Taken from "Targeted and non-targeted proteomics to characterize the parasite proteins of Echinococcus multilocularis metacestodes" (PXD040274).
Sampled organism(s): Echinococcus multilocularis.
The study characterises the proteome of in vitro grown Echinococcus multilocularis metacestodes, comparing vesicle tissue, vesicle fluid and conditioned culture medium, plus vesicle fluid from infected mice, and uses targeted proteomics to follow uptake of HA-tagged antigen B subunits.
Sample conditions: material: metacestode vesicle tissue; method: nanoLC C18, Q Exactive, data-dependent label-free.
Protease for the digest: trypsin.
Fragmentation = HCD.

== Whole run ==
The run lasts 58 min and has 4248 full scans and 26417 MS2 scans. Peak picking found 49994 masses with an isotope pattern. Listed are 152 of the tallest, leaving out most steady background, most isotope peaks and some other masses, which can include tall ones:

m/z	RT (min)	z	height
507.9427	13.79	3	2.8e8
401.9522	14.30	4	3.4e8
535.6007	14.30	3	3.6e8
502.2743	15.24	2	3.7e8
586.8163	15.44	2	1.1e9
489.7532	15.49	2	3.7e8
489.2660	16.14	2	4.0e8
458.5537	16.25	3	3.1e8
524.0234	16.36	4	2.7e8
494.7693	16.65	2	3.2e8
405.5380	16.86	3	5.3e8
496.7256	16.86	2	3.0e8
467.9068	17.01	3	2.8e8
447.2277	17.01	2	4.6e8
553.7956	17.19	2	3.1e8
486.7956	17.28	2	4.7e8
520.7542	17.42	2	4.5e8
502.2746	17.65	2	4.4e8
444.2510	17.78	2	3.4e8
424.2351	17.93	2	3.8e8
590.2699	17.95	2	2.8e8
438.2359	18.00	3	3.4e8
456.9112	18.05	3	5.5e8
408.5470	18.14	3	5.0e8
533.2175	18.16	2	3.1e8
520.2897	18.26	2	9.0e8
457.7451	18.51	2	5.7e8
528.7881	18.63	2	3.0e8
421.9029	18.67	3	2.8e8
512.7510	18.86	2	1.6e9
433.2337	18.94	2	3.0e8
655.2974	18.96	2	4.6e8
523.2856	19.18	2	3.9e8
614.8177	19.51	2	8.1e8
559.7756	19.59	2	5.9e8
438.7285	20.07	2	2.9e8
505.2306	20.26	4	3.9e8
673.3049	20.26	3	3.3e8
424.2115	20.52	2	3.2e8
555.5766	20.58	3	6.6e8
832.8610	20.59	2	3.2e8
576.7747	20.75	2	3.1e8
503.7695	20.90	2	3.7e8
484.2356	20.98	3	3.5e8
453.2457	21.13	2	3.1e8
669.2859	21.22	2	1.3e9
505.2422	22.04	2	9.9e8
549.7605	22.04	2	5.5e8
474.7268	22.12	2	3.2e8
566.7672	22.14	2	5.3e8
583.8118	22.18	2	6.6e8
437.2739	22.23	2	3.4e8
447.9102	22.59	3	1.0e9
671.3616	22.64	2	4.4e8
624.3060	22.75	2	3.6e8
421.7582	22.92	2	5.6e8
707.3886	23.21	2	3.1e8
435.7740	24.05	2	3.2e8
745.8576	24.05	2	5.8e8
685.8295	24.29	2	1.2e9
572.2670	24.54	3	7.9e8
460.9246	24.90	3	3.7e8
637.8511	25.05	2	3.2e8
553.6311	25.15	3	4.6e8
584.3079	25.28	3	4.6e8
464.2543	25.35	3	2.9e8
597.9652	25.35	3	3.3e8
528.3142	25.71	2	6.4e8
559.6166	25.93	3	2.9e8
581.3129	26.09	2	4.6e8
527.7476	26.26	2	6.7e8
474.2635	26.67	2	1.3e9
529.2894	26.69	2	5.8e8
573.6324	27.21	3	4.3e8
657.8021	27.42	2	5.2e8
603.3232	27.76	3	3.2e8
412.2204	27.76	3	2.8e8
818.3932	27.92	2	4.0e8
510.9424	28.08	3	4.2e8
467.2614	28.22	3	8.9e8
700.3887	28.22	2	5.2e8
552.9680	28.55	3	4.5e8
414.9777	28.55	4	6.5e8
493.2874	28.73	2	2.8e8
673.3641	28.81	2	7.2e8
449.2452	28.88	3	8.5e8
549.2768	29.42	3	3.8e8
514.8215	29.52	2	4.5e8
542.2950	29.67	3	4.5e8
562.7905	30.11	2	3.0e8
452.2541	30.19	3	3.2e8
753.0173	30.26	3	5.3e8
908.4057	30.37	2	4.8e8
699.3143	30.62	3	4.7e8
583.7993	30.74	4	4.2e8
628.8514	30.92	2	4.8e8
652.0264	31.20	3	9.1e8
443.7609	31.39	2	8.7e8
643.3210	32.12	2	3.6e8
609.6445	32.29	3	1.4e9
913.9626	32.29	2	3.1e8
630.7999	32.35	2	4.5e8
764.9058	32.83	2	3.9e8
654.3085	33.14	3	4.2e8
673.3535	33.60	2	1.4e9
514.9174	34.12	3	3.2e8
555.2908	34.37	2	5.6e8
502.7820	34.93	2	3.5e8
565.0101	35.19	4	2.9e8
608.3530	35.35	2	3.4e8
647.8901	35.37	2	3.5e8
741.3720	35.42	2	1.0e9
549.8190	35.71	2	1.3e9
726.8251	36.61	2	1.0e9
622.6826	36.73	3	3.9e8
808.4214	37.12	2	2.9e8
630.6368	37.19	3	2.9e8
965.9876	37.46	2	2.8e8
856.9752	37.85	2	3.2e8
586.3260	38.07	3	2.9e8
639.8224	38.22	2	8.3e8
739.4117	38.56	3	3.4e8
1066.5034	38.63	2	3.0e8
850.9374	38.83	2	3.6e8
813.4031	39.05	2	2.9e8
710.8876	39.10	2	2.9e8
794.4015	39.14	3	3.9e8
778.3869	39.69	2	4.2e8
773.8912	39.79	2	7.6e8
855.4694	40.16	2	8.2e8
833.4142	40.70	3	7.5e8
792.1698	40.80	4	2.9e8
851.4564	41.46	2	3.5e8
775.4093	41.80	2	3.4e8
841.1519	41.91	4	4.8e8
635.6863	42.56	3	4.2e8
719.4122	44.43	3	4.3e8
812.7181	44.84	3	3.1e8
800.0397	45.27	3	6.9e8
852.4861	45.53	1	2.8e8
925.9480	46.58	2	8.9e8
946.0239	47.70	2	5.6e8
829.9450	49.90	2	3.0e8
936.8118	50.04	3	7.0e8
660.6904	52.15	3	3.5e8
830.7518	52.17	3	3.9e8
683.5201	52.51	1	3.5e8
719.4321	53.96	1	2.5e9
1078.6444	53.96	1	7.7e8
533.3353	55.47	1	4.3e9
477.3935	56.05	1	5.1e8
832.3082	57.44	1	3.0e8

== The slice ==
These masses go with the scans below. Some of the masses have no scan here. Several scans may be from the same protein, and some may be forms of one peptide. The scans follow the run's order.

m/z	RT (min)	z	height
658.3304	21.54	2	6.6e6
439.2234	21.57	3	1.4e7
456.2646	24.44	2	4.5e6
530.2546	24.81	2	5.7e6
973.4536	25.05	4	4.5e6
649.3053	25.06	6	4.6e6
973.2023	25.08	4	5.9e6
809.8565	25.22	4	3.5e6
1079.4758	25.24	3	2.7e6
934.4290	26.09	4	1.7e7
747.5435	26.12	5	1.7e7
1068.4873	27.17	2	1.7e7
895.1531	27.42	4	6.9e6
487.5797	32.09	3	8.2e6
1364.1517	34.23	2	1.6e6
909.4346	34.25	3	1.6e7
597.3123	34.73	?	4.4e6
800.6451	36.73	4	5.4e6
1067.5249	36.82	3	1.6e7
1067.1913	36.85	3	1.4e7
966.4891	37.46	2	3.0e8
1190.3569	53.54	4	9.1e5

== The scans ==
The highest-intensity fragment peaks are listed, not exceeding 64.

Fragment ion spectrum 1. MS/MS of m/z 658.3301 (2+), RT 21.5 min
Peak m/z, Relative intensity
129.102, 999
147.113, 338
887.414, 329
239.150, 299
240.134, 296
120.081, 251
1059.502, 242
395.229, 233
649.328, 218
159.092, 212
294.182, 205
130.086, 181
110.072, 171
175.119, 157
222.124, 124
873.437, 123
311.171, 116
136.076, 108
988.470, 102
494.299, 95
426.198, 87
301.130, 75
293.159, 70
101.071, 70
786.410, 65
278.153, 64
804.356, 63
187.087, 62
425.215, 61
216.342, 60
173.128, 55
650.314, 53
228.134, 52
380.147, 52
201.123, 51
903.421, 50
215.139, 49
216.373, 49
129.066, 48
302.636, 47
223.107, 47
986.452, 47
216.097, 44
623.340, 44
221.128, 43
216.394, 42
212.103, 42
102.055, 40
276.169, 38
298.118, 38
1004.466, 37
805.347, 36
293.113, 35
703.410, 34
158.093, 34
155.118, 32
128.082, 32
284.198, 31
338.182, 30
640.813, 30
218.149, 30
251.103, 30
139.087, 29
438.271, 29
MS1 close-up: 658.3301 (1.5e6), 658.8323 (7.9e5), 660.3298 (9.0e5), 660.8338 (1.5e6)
Best hit: QKADSYEVTFK [very high]
Source protein: Lamin dm0 (EmuJ_000973500, A0A068YB74)
Annotation:
mz,ion
147.113,y1
294.182,y2
395.229,y3
494.299,y4
623.340,y5
786.410,y6
873.437,y7
988.470,y8
1059.502,y9
129.102,y1-H2O
130.086,y1-NH3
276.169,y2-H2O
239.150,b2-H2O
240.134,b2-NH3
311.171,b3-NH3
425.215,b4-H2O
426.198,b4-NH3
804.356,b7-H2O
805.347,b7-NH3
903.421,b8-H2O
1004.466,b9-H2O
101.071,a1
649.328,parent-H2O++
173.128,int(VT-CO)
201.123,int(VT)
223.107,int(SY-CO)
251.103,int(SY)
293.113,int(YE)
380.147,int(SYE)
102.055,imm(E)
120.081,imm(F)
136.076,imm(Y)

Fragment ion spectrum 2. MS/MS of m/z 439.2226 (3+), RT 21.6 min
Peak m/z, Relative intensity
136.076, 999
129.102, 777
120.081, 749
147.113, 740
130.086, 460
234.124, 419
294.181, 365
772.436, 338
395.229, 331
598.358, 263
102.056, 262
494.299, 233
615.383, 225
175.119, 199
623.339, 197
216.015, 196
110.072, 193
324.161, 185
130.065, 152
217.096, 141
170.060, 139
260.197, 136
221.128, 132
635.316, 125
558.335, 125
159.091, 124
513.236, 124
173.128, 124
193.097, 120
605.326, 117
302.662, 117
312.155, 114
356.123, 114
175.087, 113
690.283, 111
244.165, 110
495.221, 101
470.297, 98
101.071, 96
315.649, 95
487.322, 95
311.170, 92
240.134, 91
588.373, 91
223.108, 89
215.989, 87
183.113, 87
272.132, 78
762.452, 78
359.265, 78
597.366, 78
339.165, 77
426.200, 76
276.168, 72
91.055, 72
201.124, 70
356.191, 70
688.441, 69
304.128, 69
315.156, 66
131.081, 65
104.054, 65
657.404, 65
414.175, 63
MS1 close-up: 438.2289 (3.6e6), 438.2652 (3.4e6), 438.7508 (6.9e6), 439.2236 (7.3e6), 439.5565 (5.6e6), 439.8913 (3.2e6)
The same neutral mass as scan 1, at another charge and at about the same time. Recurring here: that scan's y1, y2, y3, y4 and y5.
Best hit: QKADSYEVTFK [very high]
Source protein: Lamin dm0 (EmuJ_000973500, A0A068YB74)
Annotation:
mz,ion
147.113,y1
294.181,y2
395.229,y3
494.299,y4
623.339,y5
129.102,y1-H2O
130.086,y1-NH3
276.168,y2-H2O
605.326,y5-H2O
240.134,b2-NH3
120.081,b2-H2O++
311.170,b3-NH3
426.200,b4-NH3
101.071,a1
173.128,int(VT-CO)
183.113,int(VT-H2O)
201.124,int(VT)
102.056,imm(E)
136.076,imm(Y)

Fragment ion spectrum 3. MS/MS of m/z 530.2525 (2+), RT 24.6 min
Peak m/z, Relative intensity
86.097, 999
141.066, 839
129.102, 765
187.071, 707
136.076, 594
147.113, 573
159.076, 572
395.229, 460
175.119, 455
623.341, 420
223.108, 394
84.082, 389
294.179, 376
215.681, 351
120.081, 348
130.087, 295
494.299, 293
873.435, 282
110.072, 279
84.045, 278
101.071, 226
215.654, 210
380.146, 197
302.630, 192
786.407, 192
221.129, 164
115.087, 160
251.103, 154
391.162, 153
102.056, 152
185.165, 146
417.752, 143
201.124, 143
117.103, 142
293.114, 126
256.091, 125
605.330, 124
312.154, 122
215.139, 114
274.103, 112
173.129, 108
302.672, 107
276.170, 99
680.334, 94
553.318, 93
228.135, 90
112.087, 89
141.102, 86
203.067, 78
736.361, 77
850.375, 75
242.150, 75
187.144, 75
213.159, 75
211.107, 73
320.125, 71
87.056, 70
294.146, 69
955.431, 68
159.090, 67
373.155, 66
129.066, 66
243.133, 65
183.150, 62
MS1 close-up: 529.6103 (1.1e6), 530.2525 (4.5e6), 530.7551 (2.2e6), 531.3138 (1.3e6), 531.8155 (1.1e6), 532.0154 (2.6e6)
Relative to scan 1, this peptide measures about 256.16 Da lighter. The peaks in common include that scan's y1, y2, y3, y4, y5, y6 and y7.
Best hit: ADSYEVTFK [very high]
Source protein: Lamin dm0 (EmuJ_000973500, A0A068YB74)
Annotation:
mz,ion
147.113,y1
294.179,y2
395.229,y3
494.299,y4
623.341,y5
786.407,y6
873.435,y7
187.071,b2
274.103,b3
129.102,y1-H2O
130.087,y1-NH3
276.170,y2-H2O
605.330,y5-H2O
256.091,b3-H2O
159.076,a2
380.146,int(SYE)
84.045,imm(E-H2O)
84.082,imm(K-NH3)
102.056,imm(E)
120.081,imm(F)
136.076,imm(Y)

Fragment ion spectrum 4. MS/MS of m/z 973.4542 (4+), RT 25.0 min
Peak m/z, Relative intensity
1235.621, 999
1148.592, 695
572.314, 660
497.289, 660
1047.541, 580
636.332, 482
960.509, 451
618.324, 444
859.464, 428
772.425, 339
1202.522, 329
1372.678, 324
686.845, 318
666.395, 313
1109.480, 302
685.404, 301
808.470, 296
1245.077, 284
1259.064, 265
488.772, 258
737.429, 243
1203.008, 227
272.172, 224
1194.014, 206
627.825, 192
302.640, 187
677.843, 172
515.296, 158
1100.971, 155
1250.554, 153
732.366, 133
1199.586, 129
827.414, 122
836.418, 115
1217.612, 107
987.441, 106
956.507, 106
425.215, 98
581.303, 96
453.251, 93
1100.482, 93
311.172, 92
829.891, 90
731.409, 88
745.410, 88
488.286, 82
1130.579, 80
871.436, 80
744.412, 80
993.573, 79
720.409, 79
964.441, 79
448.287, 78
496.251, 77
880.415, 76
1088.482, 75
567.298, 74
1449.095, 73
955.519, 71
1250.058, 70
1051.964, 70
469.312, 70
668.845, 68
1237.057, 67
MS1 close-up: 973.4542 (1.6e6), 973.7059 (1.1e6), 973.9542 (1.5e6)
Best hit: RRRPVNVDYDEEEGEEEDEGIHSTSTSSLGGSVPR with an M+2 precursor [very high]
Source protein: Lamin dm0 (EmuJ_000973500, A0A068YB74)
Annotation:
mz,ion
272.172,y2
515.296,y5
572.314,y6
685.404,y7
772.425,y8
859.464,y9
960.509,y10
1047.541,y11
1148.592,y12
1235.621,y13
618.324,y13++
1372.678,y14
686.845,y14++
836.418,y17++
469.312,b3
993.573,b8
497.289,b8++
636.332,b10++
829.891,b13++
987.441,b16++
1051.964,b17++
1109.480,b18++
1202.522,b20++
1259.064,b21++
1130.579,y12-H2O
1217.612,y13-H2O
677.843,y14-H2O++
827.414,y17-H2O++
488.286,b8-H2O++
488.772,b8-NH3++
627.825,b10-NH3++
1100.482,b18-H2O++
1100.971,b18-NH3++
1194.014,b20-NH3++
1250.058,b21-H2O++
1250.554,b21-NH3++
311.172,int(PVN)

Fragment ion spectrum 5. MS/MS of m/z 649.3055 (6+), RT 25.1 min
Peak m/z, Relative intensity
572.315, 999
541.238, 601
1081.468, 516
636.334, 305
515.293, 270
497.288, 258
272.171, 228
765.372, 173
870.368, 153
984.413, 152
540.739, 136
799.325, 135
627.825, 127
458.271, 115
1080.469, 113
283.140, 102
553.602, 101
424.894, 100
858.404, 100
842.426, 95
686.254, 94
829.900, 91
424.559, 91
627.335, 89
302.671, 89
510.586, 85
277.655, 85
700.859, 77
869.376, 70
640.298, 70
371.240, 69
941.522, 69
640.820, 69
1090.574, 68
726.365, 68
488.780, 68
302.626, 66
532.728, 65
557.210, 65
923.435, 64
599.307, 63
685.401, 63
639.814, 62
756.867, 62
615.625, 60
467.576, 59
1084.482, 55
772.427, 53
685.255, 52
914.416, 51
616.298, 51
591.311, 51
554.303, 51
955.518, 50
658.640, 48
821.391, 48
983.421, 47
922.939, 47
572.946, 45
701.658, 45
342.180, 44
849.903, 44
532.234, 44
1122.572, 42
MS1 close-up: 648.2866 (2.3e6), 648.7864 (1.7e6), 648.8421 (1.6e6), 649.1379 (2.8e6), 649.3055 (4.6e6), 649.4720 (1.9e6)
Best hit: RRRPVNVDYDEEEGEEEDEGIHSTSTSSLGGSVPR with an M+2 precursor [very high]
Source protein: Lamin dm0 (EmuJ_000973500, A0A068YB74)
Annotation:
mz,ion
272.171,y2
371.240,y3
458.271,y4
515.293,y5
572.315,y6
685.401,y7
772.427,y8
497.288,b8++
636.334,b10++
424.559,b10+++
700.859,b11++
467.576,b11+++
765.372,b12++
510.586,b12+++
829.900,b13++
553.602,b13+++
858.404,b14++
922.939,b15++
615.625,b15+++
658.640,b16+++
701.658,b17+++
914.416,b23+++
554.303,y6-H2O
277.655,y6-H2O++
842.426,y9-NH3
488.780,b8-NH3++
627.335,b10-H2O++
627.825,b10-NH3++
756.867,b12-NH3++
821.391,b13-NH3++
849.903,b14-NH3++
424.894,b10+++ M+1
923.435,b15++ M+1

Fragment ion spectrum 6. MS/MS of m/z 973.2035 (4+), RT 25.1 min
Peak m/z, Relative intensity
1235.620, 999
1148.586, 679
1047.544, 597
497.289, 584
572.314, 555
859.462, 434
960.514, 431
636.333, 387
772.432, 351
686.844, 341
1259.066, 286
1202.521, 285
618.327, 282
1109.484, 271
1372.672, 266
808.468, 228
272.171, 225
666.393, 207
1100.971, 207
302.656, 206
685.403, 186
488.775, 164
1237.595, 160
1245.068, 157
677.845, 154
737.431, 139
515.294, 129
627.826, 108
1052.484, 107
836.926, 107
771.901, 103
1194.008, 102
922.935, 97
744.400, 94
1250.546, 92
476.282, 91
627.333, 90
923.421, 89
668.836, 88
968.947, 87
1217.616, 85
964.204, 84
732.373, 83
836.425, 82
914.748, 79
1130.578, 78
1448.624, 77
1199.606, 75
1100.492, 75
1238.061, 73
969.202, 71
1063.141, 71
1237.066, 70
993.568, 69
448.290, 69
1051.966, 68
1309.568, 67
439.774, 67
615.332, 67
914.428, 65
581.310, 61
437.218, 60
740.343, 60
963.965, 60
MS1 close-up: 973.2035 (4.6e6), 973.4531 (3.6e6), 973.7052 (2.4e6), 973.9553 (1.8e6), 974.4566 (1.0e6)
Best hit: RRRPVNVDYDEEEGEEEDEGIHSTSTSSLGGSVPR with an M+1 precursor [very high]
Source protein: Lamin dm0 (EmuJ_000973500, A0A068YB74)
Annotation:
mz,ion
272.171,y2
515.294,y5
572.314,y6
685.403,y7
772.432,y8
859.462,y9
960.514,y10
1047.544,y11
1148.586,y12
1235.620,y13
618.327,y13++
1372.672,y14
686.844,y14++
771.901,y16++
836.425,y17++
1245.068,y24++
1309.568,y25++
1448.624,y27++
439.774,b7++
993.568,b8
497.289,b8++
636.333,b10++
922.935,b15++
1051.966,b17++
1109.484,b18++
1202.521,b20++
1259.066,b21++
1130.578,y12-H2O
1217.616,y13-H2O
677.845,y14-H2O++
488.775,b8-NH3++
627.333,b10-H2O++
627.826,b10-NH3++
914.428,b15-NH3++
1100.492,b18-H2O++
1100.971,b18-NH3++
1194.008,b20-NH3++
1250.546,b21-NH3++
836.926,y17++ M+1

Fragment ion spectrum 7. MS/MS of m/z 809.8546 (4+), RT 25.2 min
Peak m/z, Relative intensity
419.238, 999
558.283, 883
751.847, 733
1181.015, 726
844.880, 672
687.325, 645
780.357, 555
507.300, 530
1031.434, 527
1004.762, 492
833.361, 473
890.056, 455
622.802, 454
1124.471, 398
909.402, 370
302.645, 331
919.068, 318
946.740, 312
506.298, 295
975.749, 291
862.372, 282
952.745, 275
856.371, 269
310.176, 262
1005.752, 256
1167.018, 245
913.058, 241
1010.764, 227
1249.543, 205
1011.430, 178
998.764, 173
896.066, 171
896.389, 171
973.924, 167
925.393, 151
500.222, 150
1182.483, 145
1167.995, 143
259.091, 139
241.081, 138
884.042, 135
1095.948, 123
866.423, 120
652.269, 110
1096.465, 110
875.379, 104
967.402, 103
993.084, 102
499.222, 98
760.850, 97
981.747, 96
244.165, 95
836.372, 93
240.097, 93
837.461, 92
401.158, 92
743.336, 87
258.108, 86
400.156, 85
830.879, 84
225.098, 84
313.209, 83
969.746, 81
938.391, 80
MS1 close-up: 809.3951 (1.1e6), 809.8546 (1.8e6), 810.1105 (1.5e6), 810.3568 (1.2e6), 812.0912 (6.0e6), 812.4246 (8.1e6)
Best hit: RRPVNVDYDEEEGEEEDEGIHSTSTSSLG [very high]
Source protein: Lamin dm0 (EmuJ_000973500, A0A068YB74)
Annotation:
mz,ion
313.209,b2
837.461,b7
419.238,b7++
558.283,b9++
622.802,b10++
687.325,b11++
751.847,b12++
780.357,b13++
844.880,b14++
909.402,b15++
973.924,b16++
1031.434,b17++
1095.948,b18++
1124.471,b19++
1181.015,b20++
1249.543,b21++
833.361,b21+++
862.372,b22+++
743.336,b12-NH3++
836.372,b14-NH3++
225.098,int(HS)
241.081,int(EE-H2O)
259.091,int(EE)

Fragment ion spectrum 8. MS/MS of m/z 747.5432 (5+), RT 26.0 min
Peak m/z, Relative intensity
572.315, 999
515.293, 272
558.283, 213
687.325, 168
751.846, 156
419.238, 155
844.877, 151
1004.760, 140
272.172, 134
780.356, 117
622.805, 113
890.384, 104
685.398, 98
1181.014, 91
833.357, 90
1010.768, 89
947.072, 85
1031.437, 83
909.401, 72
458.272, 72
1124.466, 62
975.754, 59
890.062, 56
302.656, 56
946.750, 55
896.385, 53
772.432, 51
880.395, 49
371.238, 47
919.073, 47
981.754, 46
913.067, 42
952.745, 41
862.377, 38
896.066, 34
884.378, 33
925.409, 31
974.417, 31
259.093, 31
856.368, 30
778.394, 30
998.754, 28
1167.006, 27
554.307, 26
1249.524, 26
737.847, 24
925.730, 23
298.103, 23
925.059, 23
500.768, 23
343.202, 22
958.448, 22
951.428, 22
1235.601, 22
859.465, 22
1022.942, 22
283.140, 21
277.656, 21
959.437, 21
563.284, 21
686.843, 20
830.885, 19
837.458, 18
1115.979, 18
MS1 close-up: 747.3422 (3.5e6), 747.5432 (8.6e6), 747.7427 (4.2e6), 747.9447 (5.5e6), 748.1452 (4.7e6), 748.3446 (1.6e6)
Best hit: RRPVNVDYDEEEGEEEDEGIHSTSTSSLGGSVPR with an M+1 precursor [very high]
Source protein: Lamin dm0 (EmuJ_000973500, A0A068YB74)
Annotation:
mz,ion
272.172,y2
371.238,y3
458.272,y4
515.293,y5
572.315,y6
685.398,y7
343.202,y7++
772.432,y8
859.465,y9
686.843,y14++
958.448,y19++
837.458,b7
419.238,b7++
500.768,b8++
558.283,b9++
622.805,b10++
687.325,b11++
751.846,b12++
780.356,b13++
844.877,b14++
909.401,b15++
1031.437,b17++
1124.466,b19++
1181.014,b20++
1249.524,b21++
833.357,b21+++
862.377,b22+++
925.059,b24+++
554.307,y6-H2O
277.656,y6-H2O++
259.093,int(EE)

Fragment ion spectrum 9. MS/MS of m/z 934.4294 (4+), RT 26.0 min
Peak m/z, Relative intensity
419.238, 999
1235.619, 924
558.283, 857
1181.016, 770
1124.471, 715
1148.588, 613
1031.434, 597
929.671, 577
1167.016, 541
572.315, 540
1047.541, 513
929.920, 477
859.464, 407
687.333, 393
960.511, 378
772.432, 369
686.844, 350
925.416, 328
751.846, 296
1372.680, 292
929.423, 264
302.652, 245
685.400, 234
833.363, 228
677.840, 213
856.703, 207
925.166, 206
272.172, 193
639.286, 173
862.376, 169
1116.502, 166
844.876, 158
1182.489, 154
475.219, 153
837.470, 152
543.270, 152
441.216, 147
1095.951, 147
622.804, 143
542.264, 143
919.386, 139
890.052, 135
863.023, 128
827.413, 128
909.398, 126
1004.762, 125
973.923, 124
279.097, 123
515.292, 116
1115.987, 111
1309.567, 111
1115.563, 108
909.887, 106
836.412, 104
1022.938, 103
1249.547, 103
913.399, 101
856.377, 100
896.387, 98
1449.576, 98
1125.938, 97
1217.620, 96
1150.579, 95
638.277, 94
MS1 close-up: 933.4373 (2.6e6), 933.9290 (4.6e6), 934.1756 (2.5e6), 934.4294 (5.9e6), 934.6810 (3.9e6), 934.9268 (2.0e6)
Best hit: RRPVNVDYDEEEGEEEDEGIHSTSTSSLGGSVPR with an M+2 precursor [very high]
Source protein: Lamin dm0 (EmuJ_000973500, A0A068YB74)
Annotation:
mz,ion
272.172,y2
515.292,y5
572.315,y6
685.400,y7
772.432,y8
859.464,y9
960.511,y10
1047.541,y11
1148.588,y12
1235.619,y13
1372.680,y14
686.844,y14++
836.412,y17++
1309.567,y25++
837.470,b7
419.238,b7++
1115.563,b9
558.283,b9++
622.804,b10++
687.333,b11++
751.846,b12++
844.876,b14++
909.398,b15++
973.923,b16++
1031.434,b17++
1095.951,b18++
1124.471,b19++
1181.016,b20++
1249.547,b21++
833.363,b21+++
862.376,b22+++
1217.620,y13-H2O
677.840,y14-H2O++
827.413,y17-H2O++
929.423,parent-H2O++++
929.671,parent-NH3++++
279.097,int(DY)
929.920,parent-NH3++++ M+1

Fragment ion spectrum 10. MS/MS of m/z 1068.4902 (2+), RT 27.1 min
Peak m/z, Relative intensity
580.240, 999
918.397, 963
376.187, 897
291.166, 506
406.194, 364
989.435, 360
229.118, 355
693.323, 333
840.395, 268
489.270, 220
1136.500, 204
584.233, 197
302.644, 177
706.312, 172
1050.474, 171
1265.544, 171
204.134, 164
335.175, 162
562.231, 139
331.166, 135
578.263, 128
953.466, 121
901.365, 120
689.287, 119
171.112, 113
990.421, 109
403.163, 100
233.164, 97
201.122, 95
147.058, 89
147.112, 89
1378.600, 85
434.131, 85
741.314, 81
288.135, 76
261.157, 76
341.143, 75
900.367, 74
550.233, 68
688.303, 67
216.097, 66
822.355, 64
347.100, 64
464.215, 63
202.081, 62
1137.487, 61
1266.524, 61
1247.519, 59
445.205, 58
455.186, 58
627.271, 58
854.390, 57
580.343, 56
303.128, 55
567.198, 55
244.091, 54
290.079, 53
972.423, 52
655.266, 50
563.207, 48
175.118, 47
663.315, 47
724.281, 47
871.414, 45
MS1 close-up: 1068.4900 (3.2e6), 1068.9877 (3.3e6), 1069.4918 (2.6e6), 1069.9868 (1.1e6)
Best hit: VATNSNGNIEFAPDQNEMGK [very high]
Source protein: Lamin dm0 (EmuJ_000973500, A0A068YB74)
Annotation:
mz,ion
147.112,y1
204.134,y2
335.175,y3
464.215,y4
578.263,y5
706.312,y6
918.397,y8
989.435,y9
1136.500,y10
1265.544,y11
171.112,b2
871.414,b9
688.303,y6-H2O
689.287,y6-NH3
901.365,y8-NH3
1247.519,y11-H2O
627.271,b7-NH3
741.314,b8-NH3
854.390,b9-NH3
303.128,int(TNS)
341.143,int(PDQ)
445.205,int(EFAP)
455.186,int(PDQN)
584.233,int(PDQNE)

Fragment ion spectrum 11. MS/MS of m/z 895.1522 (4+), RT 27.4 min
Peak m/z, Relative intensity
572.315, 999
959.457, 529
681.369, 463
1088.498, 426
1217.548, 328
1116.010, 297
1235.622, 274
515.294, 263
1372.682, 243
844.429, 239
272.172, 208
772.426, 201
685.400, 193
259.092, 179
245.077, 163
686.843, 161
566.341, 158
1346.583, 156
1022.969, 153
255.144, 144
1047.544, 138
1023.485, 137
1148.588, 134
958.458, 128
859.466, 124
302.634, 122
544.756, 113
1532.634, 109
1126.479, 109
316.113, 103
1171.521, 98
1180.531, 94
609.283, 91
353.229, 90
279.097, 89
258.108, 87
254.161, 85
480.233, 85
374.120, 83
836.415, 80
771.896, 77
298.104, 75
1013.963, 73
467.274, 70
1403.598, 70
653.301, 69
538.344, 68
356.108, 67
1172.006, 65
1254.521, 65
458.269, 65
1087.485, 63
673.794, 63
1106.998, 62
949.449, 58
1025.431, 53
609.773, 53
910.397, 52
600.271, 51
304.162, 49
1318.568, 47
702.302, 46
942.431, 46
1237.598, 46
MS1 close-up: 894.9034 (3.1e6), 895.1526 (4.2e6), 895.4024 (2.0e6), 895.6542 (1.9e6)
Best hit: RPVNVDYDEEEGEEEDEGIHSTSTSSLGGSVPR with an M+1 precursor [very high]
Source protein: Lamin dm0 (EmuJ_000973500, A0A068YB74)
Annotation:
mz,ion
272.172,y2
458.269,y4
515.294,y5
572.315,y6
685.400,y7
772.426,y8
859.466,y9
1047.544,y11
1148.588,y12
1235.622,y13
1372.682,y14
686.843,y14++
771.896,y16++
836.415,y17++
958.458,y19++
1022.969,y20++
1087.485,y21++
1116.010,y22++
1180.531,y23++
254.161,b2
353.229,b3
467.274,b4
566.341,b5
681.369,b6
844.429,b7
959.457,b8
480.233,b8++
1088.498,b9
544.756,b9++
1217.548,b10
609.283,b10++
1346.583,b11
673.794,b11++
1403.598,b12
702.302,b12++
1532.634,b13
255.144,y2-NH3
949.449,y19-H2O++
1013.963,y20-H2O++
1106.998,y22-H2O++
1171.521,y23-H2O++
1172.006,y23-NH3++
942.431,b8-NH3
600.271,b10-H2O++
538.344,a5
245.077,int(DE)
259.092,int(EE)
279.097,int(DY)
298.104,int(EEG-H2O)
316.113,int(EEG)
356.108,int(DEE-H2O)
374.120,int(DEE)

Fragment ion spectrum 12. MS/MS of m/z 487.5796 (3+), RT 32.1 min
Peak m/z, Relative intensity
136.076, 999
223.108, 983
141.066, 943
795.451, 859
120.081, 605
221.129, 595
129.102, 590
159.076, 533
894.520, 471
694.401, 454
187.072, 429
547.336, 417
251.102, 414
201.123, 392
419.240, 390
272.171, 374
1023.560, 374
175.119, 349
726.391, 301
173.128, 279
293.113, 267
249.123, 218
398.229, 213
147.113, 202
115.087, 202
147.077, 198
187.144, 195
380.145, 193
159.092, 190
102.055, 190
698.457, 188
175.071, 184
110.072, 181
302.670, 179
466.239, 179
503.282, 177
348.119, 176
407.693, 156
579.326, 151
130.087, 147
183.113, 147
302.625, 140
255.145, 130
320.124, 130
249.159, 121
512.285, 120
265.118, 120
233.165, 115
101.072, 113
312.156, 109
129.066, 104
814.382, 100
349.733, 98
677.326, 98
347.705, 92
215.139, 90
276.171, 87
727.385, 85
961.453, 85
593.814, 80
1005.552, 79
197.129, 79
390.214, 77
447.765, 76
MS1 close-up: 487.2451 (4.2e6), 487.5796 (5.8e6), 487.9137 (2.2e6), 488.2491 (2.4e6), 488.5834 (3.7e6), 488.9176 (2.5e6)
Best hit: ADSYEVTFKFPR with an M+1 precursor [very high]
Source protein: Lamin dm0 (EmuJ_000973500, A0A068YB74)
Annotation:
mz,ion
175.119,y1
272.171,y2
419.240,y3
547.336,y4
694.401,y5
347.705,y5++
795.451,y6
398.229,y6++
894.520,y7
447.765,y7++
1023.560,y8
512.285,y8++
593.814,y9++
187.072,b2
255.145,y2-NH3
1005.552,y8-H2O
503.282,y8-H2O++
159.076,a2
173.128,int(VT-CO)
183.113,int(VT-H2O)
201.123,int(VT)
221.129,int(TF-CO)
223.108,int(SY-CO)
249.123,int(TF)
251.102,int(SY)
265.118,int(YE-CO)
276.171,int(FK)
293.113,int(YE)
380.145,int(SYE)
102.055,imm(E)
120.081,imm(F)
136.076,imm(Y)

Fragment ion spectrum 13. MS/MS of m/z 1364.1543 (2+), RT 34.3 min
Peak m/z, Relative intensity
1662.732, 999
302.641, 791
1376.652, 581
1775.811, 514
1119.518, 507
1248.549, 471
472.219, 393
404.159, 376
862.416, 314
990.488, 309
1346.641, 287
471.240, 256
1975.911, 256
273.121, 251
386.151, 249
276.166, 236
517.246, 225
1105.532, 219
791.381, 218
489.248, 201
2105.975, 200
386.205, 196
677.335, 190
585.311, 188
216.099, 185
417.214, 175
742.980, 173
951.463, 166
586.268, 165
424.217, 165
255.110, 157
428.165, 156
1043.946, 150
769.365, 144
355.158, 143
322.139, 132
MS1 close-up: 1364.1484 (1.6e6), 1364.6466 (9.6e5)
Best hit: MGTNISFSLIGNDKEEQANC(+57.02)QITR with an M+1 precursor [very high]
Source protein: Lamin dm0 (EmuJ_000973500, A0A068YB74)
Annotation:
mz,ion
276.166,y2
677.335,y5
791.381,y6
862.416,y7
990.488,y8
1119.518,y9
1248.549,y10
1376.652,y11
1662.732,y14
1775.811,y15
1975.911,y17
1105.532,y19++
404.159,b4
517.246,b5
951.463,b9
2105.975,y18-NH3
386.151,b4-H2O
586.268,b6-H2O
489.248,a5
216.099,int(TN)
255.110,int(GTN-H2O)
273.121,int(GTN)
322.139,int(SFS)
386.205,int(GTNI)

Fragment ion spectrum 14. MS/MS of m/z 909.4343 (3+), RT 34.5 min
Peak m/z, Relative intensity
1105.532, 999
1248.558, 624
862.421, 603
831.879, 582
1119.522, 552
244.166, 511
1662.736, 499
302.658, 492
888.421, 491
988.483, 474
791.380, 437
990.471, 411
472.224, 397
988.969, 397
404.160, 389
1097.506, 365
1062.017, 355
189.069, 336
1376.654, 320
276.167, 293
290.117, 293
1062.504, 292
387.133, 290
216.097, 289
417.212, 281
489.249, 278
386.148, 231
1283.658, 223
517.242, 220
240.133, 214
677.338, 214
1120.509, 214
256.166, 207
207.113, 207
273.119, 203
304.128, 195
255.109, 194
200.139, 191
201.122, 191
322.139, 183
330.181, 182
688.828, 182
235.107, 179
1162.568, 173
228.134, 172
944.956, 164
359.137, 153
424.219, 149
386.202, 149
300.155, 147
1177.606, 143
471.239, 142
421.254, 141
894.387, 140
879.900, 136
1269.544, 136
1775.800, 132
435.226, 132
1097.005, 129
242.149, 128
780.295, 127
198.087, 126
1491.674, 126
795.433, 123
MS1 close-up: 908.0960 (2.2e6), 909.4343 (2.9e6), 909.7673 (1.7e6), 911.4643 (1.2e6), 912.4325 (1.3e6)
Best hit: MGTNISFSLIGNDKEEQANC(+57.02)QITR [very high]
Source protein: Lamin dm0 (EmuJ_000973500, A0A068YB74)
Annotation:
mz,ion
276.167,y2
677.338,y5
791.380,y6
862.421,y7
990.471,y8
1119.522,y9
1248.558,y10
1376.654,y11
688.828,y11++
1491.674,y12
1662.736,y14
831.879,y14++
1775.800,y15
888.421,y15++
944.956,y16++
988.483,y17++
1062.017,y18++
1105.532,y19++
189.069,b2
290.117,b3
404.160,b4
517.242,b5
879.900,y15-NH3++
1097.005,y19-NH3++
386.148,b4-H2O
387.133,b4-NH3
489.249,a5
198.087,int(TN-H2O)
200.139,int(NI-CO)
201.122,int(IS)
207.113,int(SF-CO)
216.097,int(TN)
228.134,int(NI)
235.107,int(SF)
242.149,int(QI)
255.109,int(GTN-H2O)
273.119,int(GTN)
304.128,int(SFS-H2O)
322.139,int(SFS)
386.202,int(GTNI)
435.226,int(ISFS)

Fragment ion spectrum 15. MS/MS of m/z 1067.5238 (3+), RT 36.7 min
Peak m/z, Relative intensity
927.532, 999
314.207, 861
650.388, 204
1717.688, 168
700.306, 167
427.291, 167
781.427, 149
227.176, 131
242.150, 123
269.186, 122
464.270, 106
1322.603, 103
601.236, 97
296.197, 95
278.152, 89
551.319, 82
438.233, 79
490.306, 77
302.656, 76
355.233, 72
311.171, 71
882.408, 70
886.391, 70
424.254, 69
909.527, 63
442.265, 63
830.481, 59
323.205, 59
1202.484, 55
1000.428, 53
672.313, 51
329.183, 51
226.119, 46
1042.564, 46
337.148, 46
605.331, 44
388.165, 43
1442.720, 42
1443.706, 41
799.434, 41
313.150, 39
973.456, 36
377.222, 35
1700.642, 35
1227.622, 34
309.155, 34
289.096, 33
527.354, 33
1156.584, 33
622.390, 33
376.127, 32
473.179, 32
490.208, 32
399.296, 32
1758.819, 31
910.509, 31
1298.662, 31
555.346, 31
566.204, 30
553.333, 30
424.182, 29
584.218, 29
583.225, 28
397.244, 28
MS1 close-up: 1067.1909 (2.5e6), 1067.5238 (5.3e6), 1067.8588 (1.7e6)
Best hit: SLILQPGASC(+57.02)QVWNSDSGAANDPPKDLVMK with an M+2 precursor [very high]
Source protein: Lamin dm0 (EmuJ_000973500, A0A068YB74)
Annotation:
mz,ion
278.152,y2
377.222,y3
490.306,y4
605.331,y5
830.481,y7
927.532,y8
464.270,y8++
1042.564,y9
1156.584,y10
1227.622,y11
1298.662,y12
1442.720,y14
1758.819,y17
1322.603,y25++
314.207,b3
427.291,b4
555.346,b5
909.527,y8-H2O
910.509,y8-NH3
296.197,b3-H2O
399.296,a4
527.354,a5
226.119,int(QP)
227.176,int(LI)
242.150,int(LQ)
289.096,int(C(+57.02)Q)
313.150,int(PGAS)
323.205,int(PPK)
355.233,int(ILQ)
376.127,int(SC(+57.02)Q)
388.165,int(C(+57.02)QV)
424.182,int(NDPP)
438.233,int(DPPK)
473.179,int(PGASC(+57.02))
551.319,int(PPKDL)
553.333,int(PKDLV)
601.236,int(PGASC(+57.02)Q)
650.388,int(PPKDLV)

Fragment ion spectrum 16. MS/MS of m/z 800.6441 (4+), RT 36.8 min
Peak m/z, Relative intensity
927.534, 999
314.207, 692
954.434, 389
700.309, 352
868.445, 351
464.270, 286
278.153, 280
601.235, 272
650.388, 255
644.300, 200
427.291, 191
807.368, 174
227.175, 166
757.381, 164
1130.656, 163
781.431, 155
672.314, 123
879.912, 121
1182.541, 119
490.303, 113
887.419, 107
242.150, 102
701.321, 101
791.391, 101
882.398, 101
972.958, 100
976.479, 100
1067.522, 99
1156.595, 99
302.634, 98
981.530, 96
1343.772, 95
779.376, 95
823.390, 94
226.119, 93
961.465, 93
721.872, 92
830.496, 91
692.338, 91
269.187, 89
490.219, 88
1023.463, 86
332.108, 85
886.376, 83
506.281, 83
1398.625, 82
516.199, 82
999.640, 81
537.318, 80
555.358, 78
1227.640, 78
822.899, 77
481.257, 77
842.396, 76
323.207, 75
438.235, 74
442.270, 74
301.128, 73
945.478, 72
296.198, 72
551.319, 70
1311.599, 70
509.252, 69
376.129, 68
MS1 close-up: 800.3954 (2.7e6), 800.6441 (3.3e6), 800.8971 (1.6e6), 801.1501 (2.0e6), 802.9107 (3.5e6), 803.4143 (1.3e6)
Best hit: SLILQPGASC(+57.02)QVWNSDSGAANDPPKDLVMK with an M+1 precursor [high]
Source protein: Lamin dm0 (EmuJ_000973500, A0A068YB74)
Annotation:
mz,ion
278.153,y2
490.303,y4
927.534,y8
464.270,y8++
1156.595,y10
1227.640,y11
721.872,y14++
779.376,y15++
822.899,y16++
879.912,y17++
972.958,y18++
314.207,b3
427.291,b4
296.198,b3-H2O
226.119,int(PGA)
323.207,int(PPK)
376.129,int(SC(+57.02)Q)
438.235,int(DPPK)
551.319,int(PPKDL)
601.235,int(PGASC(+57.02)Q)
650.388,int(PPKDLV)

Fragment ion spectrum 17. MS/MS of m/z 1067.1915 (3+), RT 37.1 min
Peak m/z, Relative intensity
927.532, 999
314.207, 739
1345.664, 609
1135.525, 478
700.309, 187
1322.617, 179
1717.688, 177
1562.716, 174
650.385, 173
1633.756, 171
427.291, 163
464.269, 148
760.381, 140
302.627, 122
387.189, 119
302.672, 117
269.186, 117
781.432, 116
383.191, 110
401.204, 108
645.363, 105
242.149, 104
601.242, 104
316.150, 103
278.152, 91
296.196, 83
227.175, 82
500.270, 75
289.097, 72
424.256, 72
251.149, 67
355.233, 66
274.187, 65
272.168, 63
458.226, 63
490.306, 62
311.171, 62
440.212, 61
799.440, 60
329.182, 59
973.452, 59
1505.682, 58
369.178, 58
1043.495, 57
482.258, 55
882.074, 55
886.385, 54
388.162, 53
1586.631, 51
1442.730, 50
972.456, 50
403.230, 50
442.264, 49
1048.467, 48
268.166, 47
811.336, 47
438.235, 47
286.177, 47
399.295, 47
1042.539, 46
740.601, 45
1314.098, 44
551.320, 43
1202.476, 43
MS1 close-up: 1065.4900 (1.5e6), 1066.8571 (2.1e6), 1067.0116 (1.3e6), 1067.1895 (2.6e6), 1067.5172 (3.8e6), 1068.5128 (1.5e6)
Best hit: SLILQPGASC(+57.02)QVWNSDSGAANDPPKDLVMK with an M+1 precursor [low]
Source protein: Lamin dm0 (EmuJ_000973500, A0A068YB74), if the peptide is right
Annotation:
mz,ion
278.152,y2
490.306,y4
927.532,y8
464.269,y8++
1442.730,y14
1322.617,y25++
314.207,b3
427.291,b4
1314.098,y25-NH3++
296.196,b3-H2O
399.295,a4
355.233,int(ILQ)
388.162,int(C(+57.02)QV)
438.235,int(DPPK)
551.320,int(PPKDL)
601.242,int(PGASC(+57.02)Q)
650.385,int(PPKDLV)

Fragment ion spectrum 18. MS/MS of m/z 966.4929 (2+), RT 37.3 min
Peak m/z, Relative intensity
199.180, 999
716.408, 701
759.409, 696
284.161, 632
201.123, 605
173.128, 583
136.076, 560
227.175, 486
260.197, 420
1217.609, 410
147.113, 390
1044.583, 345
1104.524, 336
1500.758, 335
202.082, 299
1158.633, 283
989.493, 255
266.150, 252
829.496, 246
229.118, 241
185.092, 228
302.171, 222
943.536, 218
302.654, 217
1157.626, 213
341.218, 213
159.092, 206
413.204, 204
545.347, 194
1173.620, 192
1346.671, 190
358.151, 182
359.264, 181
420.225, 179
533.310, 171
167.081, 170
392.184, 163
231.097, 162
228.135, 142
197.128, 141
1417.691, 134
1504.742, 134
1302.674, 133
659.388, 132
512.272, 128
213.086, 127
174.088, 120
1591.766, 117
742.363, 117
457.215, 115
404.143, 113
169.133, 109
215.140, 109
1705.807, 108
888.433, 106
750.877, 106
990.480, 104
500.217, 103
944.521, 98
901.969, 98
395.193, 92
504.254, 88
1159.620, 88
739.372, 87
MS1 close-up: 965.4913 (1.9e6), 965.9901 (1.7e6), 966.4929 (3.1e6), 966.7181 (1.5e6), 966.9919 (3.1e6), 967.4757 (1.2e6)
Best hit: IINSSDEETNIGNWVLK [very high]
Source protein: Lamin dm0 (EmuJ_000973500, A0A068YB74)
Annotation:
mz,ion
147.113,y1
260.197,y2
359.264,y3
545.347,y4
659.388,y5
716.408,y6
829.496,y7
943.536,y8
1044.583,y9
1173.620,y10
1302.674,y11
1417.691,y12
1504.742,y13
1591.766,y14
1705.807,y15
227.175,b2
341.218,b3
199.180,a2
358.151,int(GNW)
404.143,int(NSSD)
159.092,imm(W)

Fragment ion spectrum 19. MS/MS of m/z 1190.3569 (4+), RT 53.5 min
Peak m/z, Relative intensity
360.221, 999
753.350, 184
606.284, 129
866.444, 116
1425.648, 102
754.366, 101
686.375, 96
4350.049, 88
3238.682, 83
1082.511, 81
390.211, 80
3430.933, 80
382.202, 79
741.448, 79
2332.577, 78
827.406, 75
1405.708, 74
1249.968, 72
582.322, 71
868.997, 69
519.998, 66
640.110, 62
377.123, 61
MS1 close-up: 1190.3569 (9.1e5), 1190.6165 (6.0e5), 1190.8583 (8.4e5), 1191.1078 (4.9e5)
Best hit: unknown

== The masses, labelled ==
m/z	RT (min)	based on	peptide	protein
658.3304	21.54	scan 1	QKADSYEVTFK	Lamin dm0 (A0A068YB74)
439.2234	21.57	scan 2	QKADSYEVTFK	Lamin dm0 (A0A068YB74)
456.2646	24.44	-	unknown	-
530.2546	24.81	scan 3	ADSYEVTFK	Lamin dm0 (A0A068YB74)
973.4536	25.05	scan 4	RRRPVNVDYDEEEGEEEDEGIHSTSTSSLGGSVPR with an M+2 precursor	Lamin dm0 (A0A068YB74)
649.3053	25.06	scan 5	RRRPVNVDYDEEEGEEEDEGIHSTSTSSLGGSVPR with an M+2 precursor	Lamin dm0 (A0A068YB74)
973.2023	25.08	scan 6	RRRPVNVDYDEEEGEEEDEGIHSTSTSSLGGSVPR with an M+1 precursor	Lamin dm0 (A0A068YB74)
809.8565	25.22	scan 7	RRPVNVDYDEEEGEEEDEGIHSTSTSSLG	Lamin dm0 (A0A068YB74)
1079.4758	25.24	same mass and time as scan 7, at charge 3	RRPVNVDYDEEEGEEEDEGIHSTSTSSLG	Lamin dm0 (A0A068YB74)
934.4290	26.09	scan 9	RRPVNVDYDEEEGEEEDEGIHSTSTSSLGGSVPR with an M+2 precursor	Lamin dm0 (A0A068YB74)
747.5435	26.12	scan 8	RRPVNVDYDEEEGEEEDEGIHSTSTSSLGGSVPR with an M+1 precursor	Lamin dm0 (A0A068YB74)
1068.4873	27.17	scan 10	VATNSNGNIEFAPDQNEMGK	Lamin dm0 (A0A068YB74)
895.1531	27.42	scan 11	RPVNVDYDEEEGEEEDEGIHSTSTSSLGGSVPR with an M+1 precursor	Lamin dm0 (A0A068YB74)
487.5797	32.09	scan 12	ADSYEVTFKFPR with an M+1 precursor	Lamin dm0 (A0A068YB74)
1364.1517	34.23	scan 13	MGTNISFSLIGNDKEEQANC(+57.02)QITR with an M+1 precursor	Lamin dm0 (A0A068YB74)
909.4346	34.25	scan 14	MGTNISFSLIGNDKEEQANC(+57.02)QITR	Lamin dm0 (A0A068YB74)
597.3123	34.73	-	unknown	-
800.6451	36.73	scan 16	SLILQPGASC(+57.02)QVWNSDSGAANDPPKDLVMK with an M+1 precursor	Lamin dm0 (A0A068YB74)
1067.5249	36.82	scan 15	SLILQPGASC(+57.02)QVWNSDSGAANDPPKDLVMK with an M+2 precursor	Lamin dm0 (A0A068YB74)
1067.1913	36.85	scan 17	SLILQPGASC(+57.02)QVWNSDSGAANDPPKDLVMK with an M+1 precursor (uncertain)	Lamin dm0 (A0A068YB74), if the peptide is right
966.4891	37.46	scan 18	IINSSDEETNIGNWVLK	Lamin dm0 (A0A068YB74)
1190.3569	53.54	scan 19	unknown	-

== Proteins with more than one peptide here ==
- Scans 1, 2, 3, 4, 5, 6, 7, 8, 9, 10, 11, 12, 13, 14, 15, 16 and 18: 11 peptides of Lamin dm0 (EmuJ_000973500, A0A068YB74). These scans cover residues 425-459, 464-483, 487-547 and 553-576 of its 601 residues. Scan 17 may belong here too.